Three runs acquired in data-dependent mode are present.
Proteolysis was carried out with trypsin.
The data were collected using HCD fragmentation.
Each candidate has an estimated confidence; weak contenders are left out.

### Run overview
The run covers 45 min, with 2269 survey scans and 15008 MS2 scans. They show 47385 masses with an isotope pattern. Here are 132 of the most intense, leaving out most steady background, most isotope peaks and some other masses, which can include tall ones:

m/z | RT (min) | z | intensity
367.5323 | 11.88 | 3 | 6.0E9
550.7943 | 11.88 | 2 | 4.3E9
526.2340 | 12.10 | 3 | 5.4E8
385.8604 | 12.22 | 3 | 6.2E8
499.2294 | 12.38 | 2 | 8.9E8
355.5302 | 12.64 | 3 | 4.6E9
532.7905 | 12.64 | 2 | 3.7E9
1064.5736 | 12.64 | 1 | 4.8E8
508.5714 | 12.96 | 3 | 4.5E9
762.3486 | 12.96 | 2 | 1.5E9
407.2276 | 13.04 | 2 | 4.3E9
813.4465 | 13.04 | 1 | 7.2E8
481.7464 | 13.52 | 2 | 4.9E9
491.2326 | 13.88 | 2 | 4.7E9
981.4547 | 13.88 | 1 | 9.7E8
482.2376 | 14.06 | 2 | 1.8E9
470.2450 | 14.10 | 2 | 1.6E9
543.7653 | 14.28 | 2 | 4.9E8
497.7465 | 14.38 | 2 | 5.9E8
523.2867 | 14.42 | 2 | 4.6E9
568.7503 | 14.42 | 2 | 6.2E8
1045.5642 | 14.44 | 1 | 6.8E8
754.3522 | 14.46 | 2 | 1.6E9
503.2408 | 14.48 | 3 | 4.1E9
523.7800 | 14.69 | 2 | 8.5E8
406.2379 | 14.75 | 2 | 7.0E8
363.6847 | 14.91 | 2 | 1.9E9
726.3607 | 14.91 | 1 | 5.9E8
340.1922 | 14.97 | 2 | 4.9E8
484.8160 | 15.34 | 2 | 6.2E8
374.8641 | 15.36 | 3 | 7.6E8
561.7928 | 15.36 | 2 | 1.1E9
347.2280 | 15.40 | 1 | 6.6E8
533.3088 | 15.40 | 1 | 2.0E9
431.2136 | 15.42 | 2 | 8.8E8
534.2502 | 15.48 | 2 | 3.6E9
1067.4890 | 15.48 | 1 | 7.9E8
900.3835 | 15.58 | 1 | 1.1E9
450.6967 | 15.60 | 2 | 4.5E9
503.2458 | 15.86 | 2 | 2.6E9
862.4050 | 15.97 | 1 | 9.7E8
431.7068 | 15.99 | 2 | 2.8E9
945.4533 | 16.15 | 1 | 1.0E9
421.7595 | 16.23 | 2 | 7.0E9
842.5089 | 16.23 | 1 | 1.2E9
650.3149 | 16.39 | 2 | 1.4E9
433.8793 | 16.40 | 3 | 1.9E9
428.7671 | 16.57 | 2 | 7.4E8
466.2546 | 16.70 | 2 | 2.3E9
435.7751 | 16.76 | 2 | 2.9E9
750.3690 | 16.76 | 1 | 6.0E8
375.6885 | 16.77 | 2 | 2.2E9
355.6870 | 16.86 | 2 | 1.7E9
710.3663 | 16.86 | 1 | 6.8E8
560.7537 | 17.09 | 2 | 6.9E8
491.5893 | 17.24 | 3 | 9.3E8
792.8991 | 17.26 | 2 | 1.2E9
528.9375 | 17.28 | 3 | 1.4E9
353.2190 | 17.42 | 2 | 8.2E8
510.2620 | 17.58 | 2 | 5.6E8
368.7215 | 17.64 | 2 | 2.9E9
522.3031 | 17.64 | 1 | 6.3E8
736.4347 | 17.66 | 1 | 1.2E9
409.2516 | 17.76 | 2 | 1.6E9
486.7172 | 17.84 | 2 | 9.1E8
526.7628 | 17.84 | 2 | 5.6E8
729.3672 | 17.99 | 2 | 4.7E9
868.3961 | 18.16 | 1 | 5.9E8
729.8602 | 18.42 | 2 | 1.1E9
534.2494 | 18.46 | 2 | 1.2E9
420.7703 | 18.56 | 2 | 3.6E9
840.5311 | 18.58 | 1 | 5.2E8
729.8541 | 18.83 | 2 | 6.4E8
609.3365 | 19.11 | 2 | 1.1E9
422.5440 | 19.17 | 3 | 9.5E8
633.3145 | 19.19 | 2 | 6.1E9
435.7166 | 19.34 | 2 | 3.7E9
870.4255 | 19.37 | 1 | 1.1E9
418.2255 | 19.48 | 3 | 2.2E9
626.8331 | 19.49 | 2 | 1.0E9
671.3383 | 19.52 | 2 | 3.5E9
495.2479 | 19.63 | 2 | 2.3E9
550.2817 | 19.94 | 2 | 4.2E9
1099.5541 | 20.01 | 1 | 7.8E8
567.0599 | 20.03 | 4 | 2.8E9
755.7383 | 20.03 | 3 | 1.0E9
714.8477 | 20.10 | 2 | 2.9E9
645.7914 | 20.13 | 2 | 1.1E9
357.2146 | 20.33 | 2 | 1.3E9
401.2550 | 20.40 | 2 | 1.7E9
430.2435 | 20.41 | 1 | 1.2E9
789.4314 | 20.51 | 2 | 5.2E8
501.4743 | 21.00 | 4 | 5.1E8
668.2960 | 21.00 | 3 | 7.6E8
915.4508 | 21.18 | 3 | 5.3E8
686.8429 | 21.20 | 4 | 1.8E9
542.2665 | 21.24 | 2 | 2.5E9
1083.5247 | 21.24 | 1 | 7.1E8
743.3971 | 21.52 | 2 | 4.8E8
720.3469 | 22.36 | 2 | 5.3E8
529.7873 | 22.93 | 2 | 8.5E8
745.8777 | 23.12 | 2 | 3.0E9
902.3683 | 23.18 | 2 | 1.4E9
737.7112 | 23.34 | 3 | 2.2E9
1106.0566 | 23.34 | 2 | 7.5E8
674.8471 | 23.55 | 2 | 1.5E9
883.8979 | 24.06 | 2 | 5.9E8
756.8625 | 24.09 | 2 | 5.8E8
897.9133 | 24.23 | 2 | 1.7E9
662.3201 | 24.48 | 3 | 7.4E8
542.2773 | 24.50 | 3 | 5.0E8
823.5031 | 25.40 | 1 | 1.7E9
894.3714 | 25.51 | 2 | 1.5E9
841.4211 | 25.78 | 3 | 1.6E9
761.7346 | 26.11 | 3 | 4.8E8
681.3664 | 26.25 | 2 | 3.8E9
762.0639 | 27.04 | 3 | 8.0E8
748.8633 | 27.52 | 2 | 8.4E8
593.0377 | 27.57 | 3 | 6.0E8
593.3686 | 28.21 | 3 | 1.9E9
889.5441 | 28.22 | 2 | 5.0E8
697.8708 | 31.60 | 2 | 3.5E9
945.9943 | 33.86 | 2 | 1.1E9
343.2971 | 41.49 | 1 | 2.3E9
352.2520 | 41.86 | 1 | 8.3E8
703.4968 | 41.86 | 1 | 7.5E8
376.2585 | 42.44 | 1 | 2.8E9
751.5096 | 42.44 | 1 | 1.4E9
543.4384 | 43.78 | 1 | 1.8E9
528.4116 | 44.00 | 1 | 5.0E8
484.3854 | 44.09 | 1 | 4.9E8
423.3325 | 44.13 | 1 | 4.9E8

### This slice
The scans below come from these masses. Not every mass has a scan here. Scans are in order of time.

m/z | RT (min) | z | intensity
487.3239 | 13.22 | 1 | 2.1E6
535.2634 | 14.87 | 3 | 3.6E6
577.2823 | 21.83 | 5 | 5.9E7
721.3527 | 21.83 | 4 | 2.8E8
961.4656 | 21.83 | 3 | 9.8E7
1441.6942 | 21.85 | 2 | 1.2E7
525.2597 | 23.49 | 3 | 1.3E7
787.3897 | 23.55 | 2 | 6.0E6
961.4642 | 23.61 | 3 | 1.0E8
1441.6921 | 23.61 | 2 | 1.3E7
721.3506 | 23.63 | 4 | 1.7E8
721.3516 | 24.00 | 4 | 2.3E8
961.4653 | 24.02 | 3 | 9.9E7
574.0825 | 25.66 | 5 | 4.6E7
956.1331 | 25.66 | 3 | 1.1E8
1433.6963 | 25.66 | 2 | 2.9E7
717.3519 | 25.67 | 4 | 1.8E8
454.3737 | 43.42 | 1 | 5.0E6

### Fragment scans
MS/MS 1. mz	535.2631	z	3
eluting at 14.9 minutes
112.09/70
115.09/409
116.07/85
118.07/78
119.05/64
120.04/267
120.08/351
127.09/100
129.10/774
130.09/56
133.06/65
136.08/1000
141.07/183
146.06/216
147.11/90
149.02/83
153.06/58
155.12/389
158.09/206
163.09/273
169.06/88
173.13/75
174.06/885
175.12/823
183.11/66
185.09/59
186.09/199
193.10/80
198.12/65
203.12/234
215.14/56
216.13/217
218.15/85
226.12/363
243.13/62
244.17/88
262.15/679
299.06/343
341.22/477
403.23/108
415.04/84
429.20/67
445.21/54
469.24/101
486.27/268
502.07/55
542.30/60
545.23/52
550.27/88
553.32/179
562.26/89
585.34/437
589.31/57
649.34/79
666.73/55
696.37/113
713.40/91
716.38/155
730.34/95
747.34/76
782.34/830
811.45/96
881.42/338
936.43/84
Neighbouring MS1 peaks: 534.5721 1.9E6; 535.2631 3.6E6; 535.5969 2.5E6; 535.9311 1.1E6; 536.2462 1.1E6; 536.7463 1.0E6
Marked peaks:
- y1, 175.12
- y3, 403.23
- y4, 550.27
- y5, 649.34
- b2, 216.13
- b4, 445.21
- b7, 730.34
- y1-NH3, 158.09
- y4-CH4SO, 486.27
- y5-CH4SO, 585.34
- b2-H2O, 198.12
- imm(R-NH3), 112.09
Best hit: SKNN[Deamidated]GIDPQVM[Oxidation]VER (0.75); alternatively SKN[Deamidated]NGIDPQVM[Oxidation]VER (0.10)

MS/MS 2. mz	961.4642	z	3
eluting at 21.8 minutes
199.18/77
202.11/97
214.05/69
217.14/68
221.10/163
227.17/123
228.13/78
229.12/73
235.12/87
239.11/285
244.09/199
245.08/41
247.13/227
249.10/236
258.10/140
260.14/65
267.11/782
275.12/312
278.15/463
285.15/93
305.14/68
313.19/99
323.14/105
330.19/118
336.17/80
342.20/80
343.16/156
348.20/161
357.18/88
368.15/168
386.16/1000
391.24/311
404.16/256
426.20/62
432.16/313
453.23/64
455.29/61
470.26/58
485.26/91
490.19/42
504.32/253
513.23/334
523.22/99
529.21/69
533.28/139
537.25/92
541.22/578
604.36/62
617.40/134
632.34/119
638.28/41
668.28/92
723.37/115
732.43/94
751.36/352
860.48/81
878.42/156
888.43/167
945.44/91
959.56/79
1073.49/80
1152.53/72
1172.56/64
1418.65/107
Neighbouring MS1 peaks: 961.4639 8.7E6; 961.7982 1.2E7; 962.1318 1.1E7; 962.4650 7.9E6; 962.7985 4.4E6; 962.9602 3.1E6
Marked peaks:
- y2, 278.15
- y3, 391.24
- y4, 504.32
- y5, 617.40
- y6, 732.43
- y8, 959.56
- b2, 267.11
- b3, 404.16
- b4, 541.22
- b5, 638.28
- b6, 751.36
- b7, 888.43
- b8, 945.44
- b9^2, 537.25
- b10, 1172.56
- y2-H2O, 260.14
- b2-H2O, 249.10
- b3-H2O, 386.16
- b4-H2O, 523.22
- a2, 239.11
- a4, 513.23
- a6, 723.37
- int(IL-CO), 199.18
- int(IL), 227.17
- int(QV), 228.13
- int(DI), 229.12
- int(HP), 235.12
- int(QD), 244.09
- int(DE), 245.08
- int(HH-CO), 247.13
- int(HH), 275.12
- int(GQV), 285.15
- int(HGQ), 323.14
- int(DIL), 342.20
- int(VQD), 343.16
- int(HPL), 348.20
- int(QDI), 357.18
- int(DILL), 455.29
- int(QDIL), 470.26
- int(HHPL), 485.26
- int(M[Oxidation]VQD), 490.19
- int(PLHGQ), 533.28
Best hit: HEHHPLHGQVMDEQTM[Oxidation]VQDILLMK (0.85); alternatively HEHHPLHGQVM[Oxidation]DEQTMVQDILLMK (0.15)

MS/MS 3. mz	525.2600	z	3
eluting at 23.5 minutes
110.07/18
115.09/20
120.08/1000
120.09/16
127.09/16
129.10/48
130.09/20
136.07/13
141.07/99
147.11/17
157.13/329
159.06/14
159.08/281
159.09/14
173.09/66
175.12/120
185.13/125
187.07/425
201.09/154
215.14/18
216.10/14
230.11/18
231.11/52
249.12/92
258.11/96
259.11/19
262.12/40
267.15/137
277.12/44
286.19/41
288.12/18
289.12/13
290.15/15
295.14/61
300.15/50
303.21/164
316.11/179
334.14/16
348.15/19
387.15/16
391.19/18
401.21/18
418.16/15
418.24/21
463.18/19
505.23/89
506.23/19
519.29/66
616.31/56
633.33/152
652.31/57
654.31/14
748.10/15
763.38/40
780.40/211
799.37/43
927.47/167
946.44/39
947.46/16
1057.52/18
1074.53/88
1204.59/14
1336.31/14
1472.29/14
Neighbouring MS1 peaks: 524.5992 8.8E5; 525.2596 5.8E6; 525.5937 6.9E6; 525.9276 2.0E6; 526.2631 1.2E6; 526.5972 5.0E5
Marked peaks:
- y1, 147.11
- y2, 303.21
- y3, 418.24
- y4, 519.29
- y5, 633.33
- y6, 780.40
- y7, 927.47
- y8, 1074.53
- b2, 185.13
- b3, 300.15
- y1-H2O, 129.10
- y1-NH3, 130.09
- y2-NH3, 286.19
- y3-NH3, 401.21
- y5-NH3, 616.31
- y6-NH3, 763.38
- a2, 157.13
- int(AD-CO), 159.08
- int(AE-CO), 173.09
- int(AD), 187.07
- int(AE), 201.09
- int(NT), 216.10
- int(EF-CO), 249.12
- int(ADA), 258.11
- int(EF-H2O), 259.11
- int(FN), 262.12
- int(FF-CO), 267.15
- int(EF), 277.12
- int(FF), 295.14
- int(DAE), 316.11
- int(AEF), 348.15
- int(ADAE), 387.15
- int(DAEF), 463.18
- imm(F), 120.08
Best hit: LADAEFFFNTDRK (0.99)

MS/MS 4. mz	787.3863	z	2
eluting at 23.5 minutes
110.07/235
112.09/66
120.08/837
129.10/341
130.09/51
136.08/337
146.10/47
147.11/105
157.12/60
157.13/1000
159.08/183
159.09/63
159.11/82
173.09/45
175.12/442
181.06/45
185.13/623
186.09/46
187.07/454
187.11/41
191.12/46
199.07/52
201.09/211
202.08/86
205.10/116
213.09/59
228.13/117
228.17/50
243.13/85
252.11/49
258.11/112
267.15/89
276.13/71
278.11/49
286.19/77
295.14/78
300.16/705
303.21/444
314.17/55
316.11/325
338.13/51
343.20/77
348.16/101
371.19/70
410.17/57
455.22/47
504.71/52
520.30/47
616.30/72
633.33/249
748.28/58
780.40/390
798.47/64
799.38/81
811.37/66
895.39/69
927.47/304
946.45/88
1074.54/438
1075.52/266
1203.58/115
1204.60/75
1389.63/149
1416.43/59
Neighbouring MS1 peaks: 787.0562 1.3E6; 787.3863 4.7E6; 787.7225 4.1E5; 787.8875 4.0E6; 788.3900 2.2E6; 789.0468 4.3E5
The same neutral mass as scan 3, in a different charge state and at about the same time. Recurring here: that scan's b2, b3, y1, y2, y5, y6, y7 and y8.
Marked peaks:
- y1, 147.11
- y2, 303.21
- y5, 633.33
- y6, 780.40
- y7, 927.47
- y8, 1074.54
- y9, 1203.58
- b2, 185.13
- b3, 300.16
- b4, 371.19
- y1-H2O, 129.10
- y1-NH3, 130.09
- y2-NH3, 286.19
- y5-NH3, 616.30
- a2, 157.13
- a4, 343.20
- int(AD-CO), 159.08
- int(AE-CO), 173.09
- int(AD), 187.07
- int(AE), 201.09
- int(ADA), 258.11
- int(FF-CO), 267.15
- int(FF), 295.14
- int(DAE), 316.11
- int(AEF), 348.16
- imm(R-NH3), 112.09
- imm(F), 120.08
Best hit: LADAEFFFNTDRK (0.99)

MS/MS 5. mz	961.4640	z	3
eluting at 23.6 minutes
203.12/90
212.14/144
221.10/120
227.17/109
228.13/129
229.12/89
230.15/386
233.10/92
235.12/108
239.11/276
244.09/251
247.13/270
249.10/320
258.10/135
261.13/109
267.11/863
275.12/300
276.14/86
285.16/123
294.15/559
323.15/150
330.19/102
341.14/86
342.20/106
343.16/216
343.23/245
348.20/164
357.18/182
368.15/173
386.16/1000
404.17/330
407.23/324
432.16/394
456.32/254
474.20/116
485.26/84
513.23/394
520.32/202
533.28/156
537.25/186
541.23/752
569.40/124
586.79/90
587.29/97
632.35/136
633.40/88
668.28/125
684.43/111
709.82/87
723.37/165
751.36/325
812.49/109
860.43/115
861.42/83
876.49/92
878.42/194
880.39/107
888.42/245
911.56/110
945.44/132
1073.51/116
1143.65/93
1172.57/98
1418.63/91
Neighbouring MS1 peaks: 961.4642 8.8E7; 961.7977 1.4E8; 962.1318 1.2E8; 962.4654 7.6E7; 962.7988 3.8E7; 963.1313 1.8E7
Same precursor as scan 2, but 2 min later. A modification may sit on another residue here, which would move the fragments between the two sites. Shared peaks include scan 2's b2, b3, b4, b6, b7, b8, b9^2 and b10.
Marked peaks:
- y2, 294.15
- y3, 407.23
- y4, 520.32
- y5, 633.40
- y7, 876.49
- b2, 267.11
- b3, 404.17
- b4, 541.23
- b6, 751.36
- b7, 888.42
- b8, 945.44
- b9, 1073.51
- b9^2, 537.25
- b10, 1172.57
- b10^2, 586.79
- b12, 1418.63
- b12^2, 709.82
- y2-CH4SO, 230.15
- y2-H2O, 276.14
- y3-CH4SO, 343.23
- y4-CH4SO, 456.32
- y5-CH4SO, 569.40
- y6-CH4SO, 684.43
- y7-CH4SO, 812.49
- b2-H2O, 249.10
- b3-H2O, 386.16
- a2, 239.11
- a4, 513.23
- a6, 723.37
- a7, 860.43
- int(IL), 227.17
- int(QV), 228.13
- int(DI), 229.12
- int(TM), 233.10
- int(HP), 235.12
- int(QD), 244.09
- int(HH-CO), 247.13
- int(LM[Oxidation]), 261.13
- int(HH), 275.12
- int(GQV), 285.16
- int(HGQ), 323.15
- int(DIL), 342.20
- int(VQD), 343.16
- int(HPL), 348.20
- int(QDI), 357.18
- int(HHPL), 485.26
- int(PLHGQ), 533.28
- int(PLHGQV), 632.35
- b10^2+i, 587.29
Best hit: HEHHPLHGQVMDEQTMVQDILLM[Oxidation]K (0.99)

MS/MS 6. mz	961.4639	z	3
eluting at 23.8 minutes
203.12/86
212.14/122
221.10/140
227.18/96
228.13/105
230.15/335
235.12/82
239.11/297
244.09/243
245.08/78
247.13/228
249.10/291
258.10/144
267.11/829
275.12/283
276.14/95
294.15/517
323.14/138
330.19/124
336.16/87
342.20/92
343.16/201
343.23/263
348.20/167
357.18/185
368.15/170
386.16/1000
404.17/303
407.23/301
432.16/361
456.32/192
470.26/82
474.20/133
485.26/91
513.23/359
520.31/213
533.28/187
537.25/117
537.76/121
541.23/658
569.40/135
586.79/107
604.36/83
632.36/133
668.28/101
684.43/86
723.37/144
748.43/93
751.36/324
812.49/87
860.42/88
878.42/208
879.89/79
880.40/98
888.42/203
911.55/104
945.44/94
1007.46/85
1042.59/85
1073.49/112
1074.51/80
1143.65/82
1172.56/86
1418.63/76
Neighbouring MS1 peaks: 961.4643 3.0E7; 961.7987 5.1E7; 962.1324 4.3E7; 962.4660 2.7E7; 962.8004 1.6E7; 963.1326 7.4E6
Same precursor as scan 5 and at about the same time. The peaks in common include that scan's b9, b9^2, b10, b10^2, b12, y2, y3 and y4.
Marked peaks:
- y2, 294.15
- y3, 407.23
- y4, 520.31
- y6, 748.43
- b2, 267.11
- b3, 404.17
- b4, 541.23
- b6, 751.36
- b7, 888.42
- b8, 945.44
- b9, 1073.49
- b9^2, 537.25
- b10, 1172.56
- b10^2, 586.79
- b12, 1418.63
- y2-CH4SO, 230.15
- y2-H2O, 276.14
- y3-CH4SO, 343.23
- y4-CH4SO, 456.32
- y5-CH4SO, 569.40
- y6-CH4SO, 684.43
- y8-CH4SO, 911.55
- y9-CH4SO, 1042.59
- y10-CH4SO, 1143.65
- b2-H2O, 249.10
- b3-H2O, 386.16
- b15-H2O^2, 879.89
- a2, 239.11
- a4, 513.23
- a6, 723.37
- a7, 860.42
- int(IL), 227.18
- int(QV), 228.13
- int(HP), 235.12
- int(QD), 244.09
- int(DE), 245.08
- int(HH-CO), 247.13
- int(HH), 275.12
- int(HGQ), 323.14
- int(DIL), 342.20
- int(VQD), 343.16
- int(HPL), 348.20
- int(QDI), 357.18
- int(QDIL), 470.26
- int(QVMD), 474.20
- int(HHPL), 485.26
- int(PLHGQ), 533.28
- b9^2+i, 537.76
- b15-H2O^2+i, 880.40
Best hit: HEHHPLHGQVMDEQTMVQDILLM[Oxidation]K (0.99)

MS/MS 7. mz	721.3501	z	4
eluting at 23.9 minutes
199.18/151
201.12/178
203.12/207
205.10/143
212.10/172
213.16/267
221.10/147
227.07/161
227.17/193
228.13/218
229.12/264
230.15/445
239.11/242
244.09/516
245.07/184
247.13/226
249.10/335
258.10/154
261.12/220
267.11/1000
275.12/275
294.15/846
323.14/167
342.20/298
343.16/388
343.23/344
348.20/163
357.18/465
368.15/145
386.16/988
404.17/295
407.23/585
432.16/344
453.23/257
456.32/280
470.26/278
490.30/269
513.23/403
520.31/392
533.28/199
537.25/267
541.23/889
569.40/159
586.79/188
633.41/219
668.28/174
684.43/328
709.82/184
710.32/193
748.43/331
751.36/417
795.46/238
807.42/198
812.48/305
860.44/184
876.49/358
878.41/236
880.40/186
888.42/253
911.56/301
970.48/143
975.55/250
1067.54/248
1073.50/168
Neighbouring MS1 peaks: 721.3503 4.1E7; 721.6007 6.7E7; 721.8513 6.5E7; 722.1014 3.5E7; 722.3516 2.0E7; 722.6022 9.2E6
Same neutral mass as scan 2, at another charge, but 2 min later. A modification may sit on another residue here, which would move the fragments between the two sites. The peaks in common include that scan's b2, b3, b4, b6, b7 and b9^2.
Marked peaks:
- y2, 294.15
- y3, 407.23
- y4, 520.31
- y5, 633.41
- y6, 748.43
- y7, 876.49
- y8, 975.55
- b2, 267.11
- b3, 404.17
- b4, 541.23
- b6, 751.36
- b7, 888.42
- b9, 1073.50
- b9^2, 537.25
- b10^2, 586.79
- b12^2, 709.82
- y2-CH4SO, 230.15
- y3-CH4SO, 343.23
- y4-CH4SO, 456.32
- y5-CH4SO, 569.40
- y6-CH4SO, 684.43
- y7-CH4SO, 812.48
- y8-CH4SO, 911.56
- b2-H2O, 249.10
- b3-H2O, 386.16
- a2, 239.11
- a4, 513.23
- int(IL-CO), 199.18
- int(DI-CO), 201.12
- int(DE-H2O), 227.07
- int(IL), 227.17
- int(QV), 228.13
- int(DI), 229.12
- int(QD), 244.09
- int(DE), 245.07
- int(HH-CO), 247.13
- int(LM[Oxidation]), 261.12
- int(HH), 275.12
- int(HGQ), 323.14
- int(DIL), 342.20
- int(VQD), 343.16
- int(HPL), 348.20
- int(QDI), 357.18
- int(QDIL), 470.26
- int(PLHGQ), 533.28
- b12^2+i, 710.32
Best hit: HEHHPLHGQVMDEQTMVQDILLM[Oxidation]K (0.99)

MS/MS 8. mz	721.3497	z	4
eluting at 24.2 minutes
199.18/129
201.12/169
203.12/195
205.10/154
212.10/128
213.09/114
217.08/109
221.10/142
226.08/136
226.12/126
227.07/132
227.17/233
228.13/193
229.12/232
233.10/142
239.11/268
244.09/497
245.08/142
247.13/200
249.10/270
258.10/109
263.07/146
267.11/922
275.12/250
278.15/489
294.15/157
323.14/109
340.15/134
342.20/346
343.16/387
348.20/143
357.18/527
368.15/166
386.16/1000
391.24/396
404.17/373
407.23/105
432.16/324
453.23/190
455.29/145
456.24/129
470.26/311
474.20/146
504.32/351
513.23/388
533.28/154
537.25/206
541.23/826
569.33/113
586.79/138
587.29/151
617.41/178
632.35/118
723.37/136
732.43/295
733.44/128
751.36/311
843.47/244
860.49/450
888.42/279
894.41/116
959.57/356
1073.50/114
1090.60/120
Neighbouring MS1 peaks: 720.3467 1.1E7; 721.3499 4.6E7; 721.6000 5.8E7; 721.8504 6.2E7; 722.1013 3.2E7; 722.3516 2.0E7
Same neutral mass as scan 6, at another charge and at about the same time. A modification may sit on another residue here, which would move the fragments between the two sites. The peaks in common include scan 6's b2, b3, b4, b6, b7, b9, b9^2 and b10^2.
Marked peaks:
- y2, 278.15
- y3, 391.24
- y4, 504.32
- y5, 617.41
- y6, 732.43
- y7, 860.49
- y8, 959.57
- y9, 1090.60
- b2, 267.11
- b3, 404.17
- b4, 541.23
- b6, 751.36
- b7, 888.42
- b9, 1073.50
- b9^2, 537.25
- b10^2, 586.79
- y7-NH3, 843.47
- b2-H2O, 249.10
- b3-H2O, 386.16
- a2, 239.11
- a4, 513.23
- a6, 723.37
- int(IL-CO), 199.18
- int(DI-CO), 201.12
- int(TM-CO), 205.10
- int(DE-CO), 217.08
- int(DE-H2O), 227.07
- int(IL), 227.17
- int(QV), 228.13
- int(DI), 229.12
- int(TM), 233.10
- int(QD), 244.09
- int(DE), 245.08
- int(HH-CO), 247.13
- int(M[Oxidation]D), 263.07
- int(HH), 275.12
- int(HGQ), 323.14
- int(DIL), 342.20
- int(VQD), 343.16
- int(HPL), 348.20
- int(QDI), 357.18
- int(DILL), 455.29
- int(VQDI), 456.24
- int(QDIL), 470.26
- int(MVQD), 474.20
- int(PLHGQ), 533.28
- int(PLHGQV), 632.35
- b10^2+i, 587.29
Best hit: HEHHPLHGQVM[Oxidation]DEQTMVQDILLMK (0.85); alternatively HEHHPLHGQVMDEQTM[Oxidation]VQDILLMK (0.15)

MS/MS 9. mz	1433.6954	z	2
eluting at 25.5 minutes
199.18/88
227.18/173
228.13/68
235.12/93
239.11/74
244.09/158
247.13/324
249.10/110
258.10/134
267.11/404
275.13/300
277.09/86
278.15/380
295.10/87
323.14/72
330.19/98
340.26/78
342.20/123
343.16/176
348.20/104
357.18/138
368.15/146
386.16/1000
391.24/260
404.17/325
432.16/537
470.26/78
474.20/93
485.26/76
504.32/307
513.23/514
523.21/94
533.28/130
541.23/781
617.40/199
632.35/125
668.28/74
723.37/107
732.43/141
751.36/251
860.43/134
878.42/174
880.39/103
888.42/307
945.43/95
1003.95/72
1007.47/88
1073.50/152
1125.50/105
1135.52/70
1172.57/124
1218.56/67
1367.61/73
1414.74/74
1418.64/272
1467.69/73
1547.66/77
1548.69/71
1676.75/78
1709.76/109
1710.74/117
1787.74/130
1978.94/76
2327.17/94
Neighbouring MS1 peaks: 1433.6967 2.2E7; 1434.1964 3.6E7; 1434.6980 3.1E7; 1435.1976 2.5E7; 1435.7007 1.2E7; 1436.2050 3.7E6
Relative to scan 8, this peptide measures about 15.99 Da lighter. Shared peaks include that scan's b6, b7, b9, y2, y3, y4, y5 and y6.
Marked peaks:
- y2, 278.15
- y3, 391.24
- y4, 504.32
- y5, 617.40
- y6, 732.43
- b2, 267.11
- b3, 404.17
- b4, 541.23
- b6, 751.36
- b7, 888.42
- b9, 1073.50
- b10, 1172.57
- b12, 1418.64
- b17^2, 1003.95
- b19^2, 1125.50
- b2-H2O, 249.10
- b3-H2O, 386.16
- b4-H2O, 523.21
- b15-NH3^2, 880.39
- a2, 239.11
- a4, 513.23
- a6, 723.37
- a7, 860.43
- int(IL-CO), 199.18
- int(IL), 227.18
- int(QV), 228.13
- int(HP), 235.12
- int(QD), 244.09
- int(HH-CO), 247.13
- int(HH), 275.13
- int(HGQ), 323.14
- int(ILL), 340.26
- int(DIL), 342.20
- int(VQD), 343.16
- int(HPL), 348.20
- int(QDI), 357.18
- int(QDIL), 470.26
- int(QVMD), 474.20
- int(HHPL), 485.26
- int(PLHGQ), 533.28
- int(PLHGQV), 632.35
Best hit: HEHHPLHGQVMDEQTMVQDILLMK (0.99)

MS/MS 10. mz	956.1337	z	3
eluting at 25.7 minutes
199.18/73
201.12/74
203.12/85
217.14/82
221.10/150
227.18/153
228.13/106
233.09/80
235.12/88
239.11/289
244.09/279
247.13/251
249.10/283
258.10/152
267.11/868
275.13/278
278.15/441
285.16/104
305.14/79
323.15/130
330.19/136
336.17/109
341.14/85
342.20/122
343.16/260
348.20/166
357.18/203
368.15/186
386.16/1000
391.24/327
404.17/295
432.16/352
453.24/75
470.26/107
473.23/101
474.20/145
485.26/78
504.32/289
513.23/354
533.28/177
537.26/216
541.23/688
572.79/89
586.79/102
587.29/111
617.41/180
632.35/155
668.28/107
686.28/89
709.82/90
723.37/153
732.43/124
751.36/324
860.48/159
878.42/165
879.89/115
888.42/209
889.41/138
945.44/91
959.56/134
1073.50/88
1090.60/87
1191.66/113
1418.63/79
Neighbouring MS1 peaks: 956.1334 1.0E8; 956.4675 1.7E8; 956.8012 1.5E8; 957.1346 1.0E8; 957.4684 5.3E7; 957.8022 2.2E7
Same neutral mass as scan 9, in a different charge state and at about the same time. The peaks in common include scan 9's b7, b9, b12, y2, y3, y4, y5 and y6.
Marked peaks:
- y2, 278.15
- y3, 391.24
- y4, 504.32
- y5, 617.41
- y6, 732.43
- y8, 959.56
- y9, 1090.60
- y10, 1191.66
- b2, 267.11
- b3, 404.17
- b4, 541.23
- b6, 751.36
- b7, 888.42
- b8, 945.44
- b8^2, 473.23
- b9, 1073.50
- b9^2, 537.26
- b10^2, 586.79
- b12, 1418.63
- b12^2, 709.82
- b2-H2O, 249.10
- b3-H2O, 386.16
- b15-H2O^2, 879.89
- a2, 239.11
- a4, 513.23
- a6, 723.37
- int(IL-CO), 199.18
- int(IL), 227.18
- int(QV), 228.13
- int(TM), 233.09
- int(HP), 235.12
- int(QD), 244.09
- int(HH-CO), 247.13
- int(HH), 275.13
- int(GQV), 285.16
- int(HGQ), 323.15
- int(DIL), 342.20
- int(VQD), 343.16
- int(HPL), 348.20
- int(QDI), 357.18
- int(QDIL), 470.26
- int(QVMD), 474.20
- int(HHPL), 485.26
- int(PLHGQ), 533.28
- int(PLHGQV), 632.35
- b10^2+i, 587.29
Best hit: HEHHPLHGQVMDEQTMVQDILLMK (0.99)

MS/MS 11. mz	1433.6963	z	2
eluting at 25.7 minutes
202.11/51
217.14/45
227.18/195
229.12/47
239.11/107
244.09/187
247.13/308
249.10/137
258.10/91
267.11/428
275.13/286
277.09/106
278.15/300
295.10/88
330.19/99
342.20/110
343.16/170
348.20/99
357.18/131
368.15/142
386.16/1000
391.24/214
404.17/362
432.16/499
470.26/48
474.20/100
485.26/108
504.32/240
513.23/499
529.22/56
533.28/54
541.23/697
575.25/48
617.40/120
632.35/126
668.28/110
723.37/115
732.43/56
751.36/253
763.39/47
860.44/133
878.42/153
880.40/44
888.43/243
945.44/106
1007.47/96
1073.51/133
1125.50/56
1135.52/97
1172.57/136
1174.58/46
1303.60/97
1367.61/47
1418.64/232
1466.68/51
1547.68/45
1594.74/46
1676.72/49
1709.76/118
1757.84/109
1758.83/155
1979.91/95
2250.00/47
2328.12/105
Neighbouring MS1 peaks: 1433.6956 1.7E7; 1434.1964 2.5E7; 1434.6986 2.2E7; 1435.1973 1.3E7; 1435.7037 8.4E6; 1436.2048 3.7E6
Same neutral mass as scan 10, in a different charge state and at about the same time. The peaks in common include that scan's b8, b9, b12, y2, y3, y4, y5 and y6.
Marked peaks:
- y2, 278.15
- y3, 391.24
- y4, 504.32
- y5, 617.40
- y6, 732.43
- b2, 267.11
- b3, 404.17
- b4, 541.23
- b6, 751.36
- b7, 888.43
- b8, 945.44
- b9, 1073.51
- b10, 1172.57
- b11, 1303.60
- b12, 1418.64
- b13, 1547.68
- b19, 2250.00
- b19^2, 1125.50
- b2-H2O, 249.10
- b3-H2O, 386.16
- a2, 239.11
- a4, 513.23
- a6, 723.37
- int(IL), 227.18
- int(DI), 229.12
- int(QD), 244.09
- int(HH-CO), 247.13
- int(HH), 275.13
- int(DIL), 342.20
- int(VQD), 343.16
- int(HPL), 348.20
- int(QDI), 357.18
- int(QDIL), 470.26
- int(QVMD), 474.20
- int(HHPL), 485.26
- int(PLHGQ), 533.28
- int(PLHGQV), 632.35
Best hit: HEHHPLHGQVMDEQTMVQDILLMK (0.99)

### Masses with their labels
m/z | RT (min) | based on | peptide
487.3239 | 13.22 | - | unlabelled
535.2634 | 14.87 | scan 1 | SKNN[Deamidated]GIDPQVM[Oxidation]VER (site uncertain)
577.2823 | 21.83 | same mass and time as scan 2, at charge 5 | HEHHPLHGQVMDEQTM[Oxidation]VQDILLMK (site uncertain)
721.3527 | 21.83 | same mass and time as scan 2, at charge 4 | HEHHPLHGQVMDEQTM[Oxidation]VQDILLMK (site uncertain)
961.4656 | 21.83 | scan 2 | HEHHPLHGQVMDEQTM[Oxidation]VQDILLMK (site uncertain)
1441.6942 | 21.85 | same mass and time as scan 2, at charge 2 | HEHHPLHGQVMDEQTM[Oxidation]VQDILLMK (site uncertain)
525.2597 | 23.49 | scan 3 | LADAEFFFNTDRK
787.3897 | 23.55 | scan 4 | LADAEFFFNTDRK
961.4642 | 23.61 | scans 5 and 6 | HEHHPLHGQVMDEQTMVQDILLM[Oxidation]K
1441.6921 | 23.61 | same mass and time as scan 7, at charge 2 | HEHHPLHGQVMDEQTMVQDILLM[Oxidation]K
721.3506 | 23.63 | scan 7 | HEHHPLHGQVMDEQTMVQDILLM[Oxidation]K
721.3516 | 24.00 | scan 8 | HEHHPLHGQVM[Oxidation]DEQTMVQDILLMK (site uncertain)
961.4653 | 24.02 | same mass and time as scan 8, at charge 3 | HEHHPLHGQVM[Oxidation]DEQTMVQDILLMK (site uncertain)
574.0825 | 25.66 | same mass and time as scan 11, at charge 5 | HEHHPLHGQVMDEQTMVQDILLMK
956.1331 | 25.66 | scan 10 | HEHHPLHGQVMDEQTMVQDILLMK
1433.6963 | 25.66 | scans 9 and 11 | HEHHPLHGQVMDEQTMVQDILLMK
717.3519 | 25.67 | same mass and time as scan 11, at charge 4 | HEHHPLHGQVMDEQTMVQDILLMK
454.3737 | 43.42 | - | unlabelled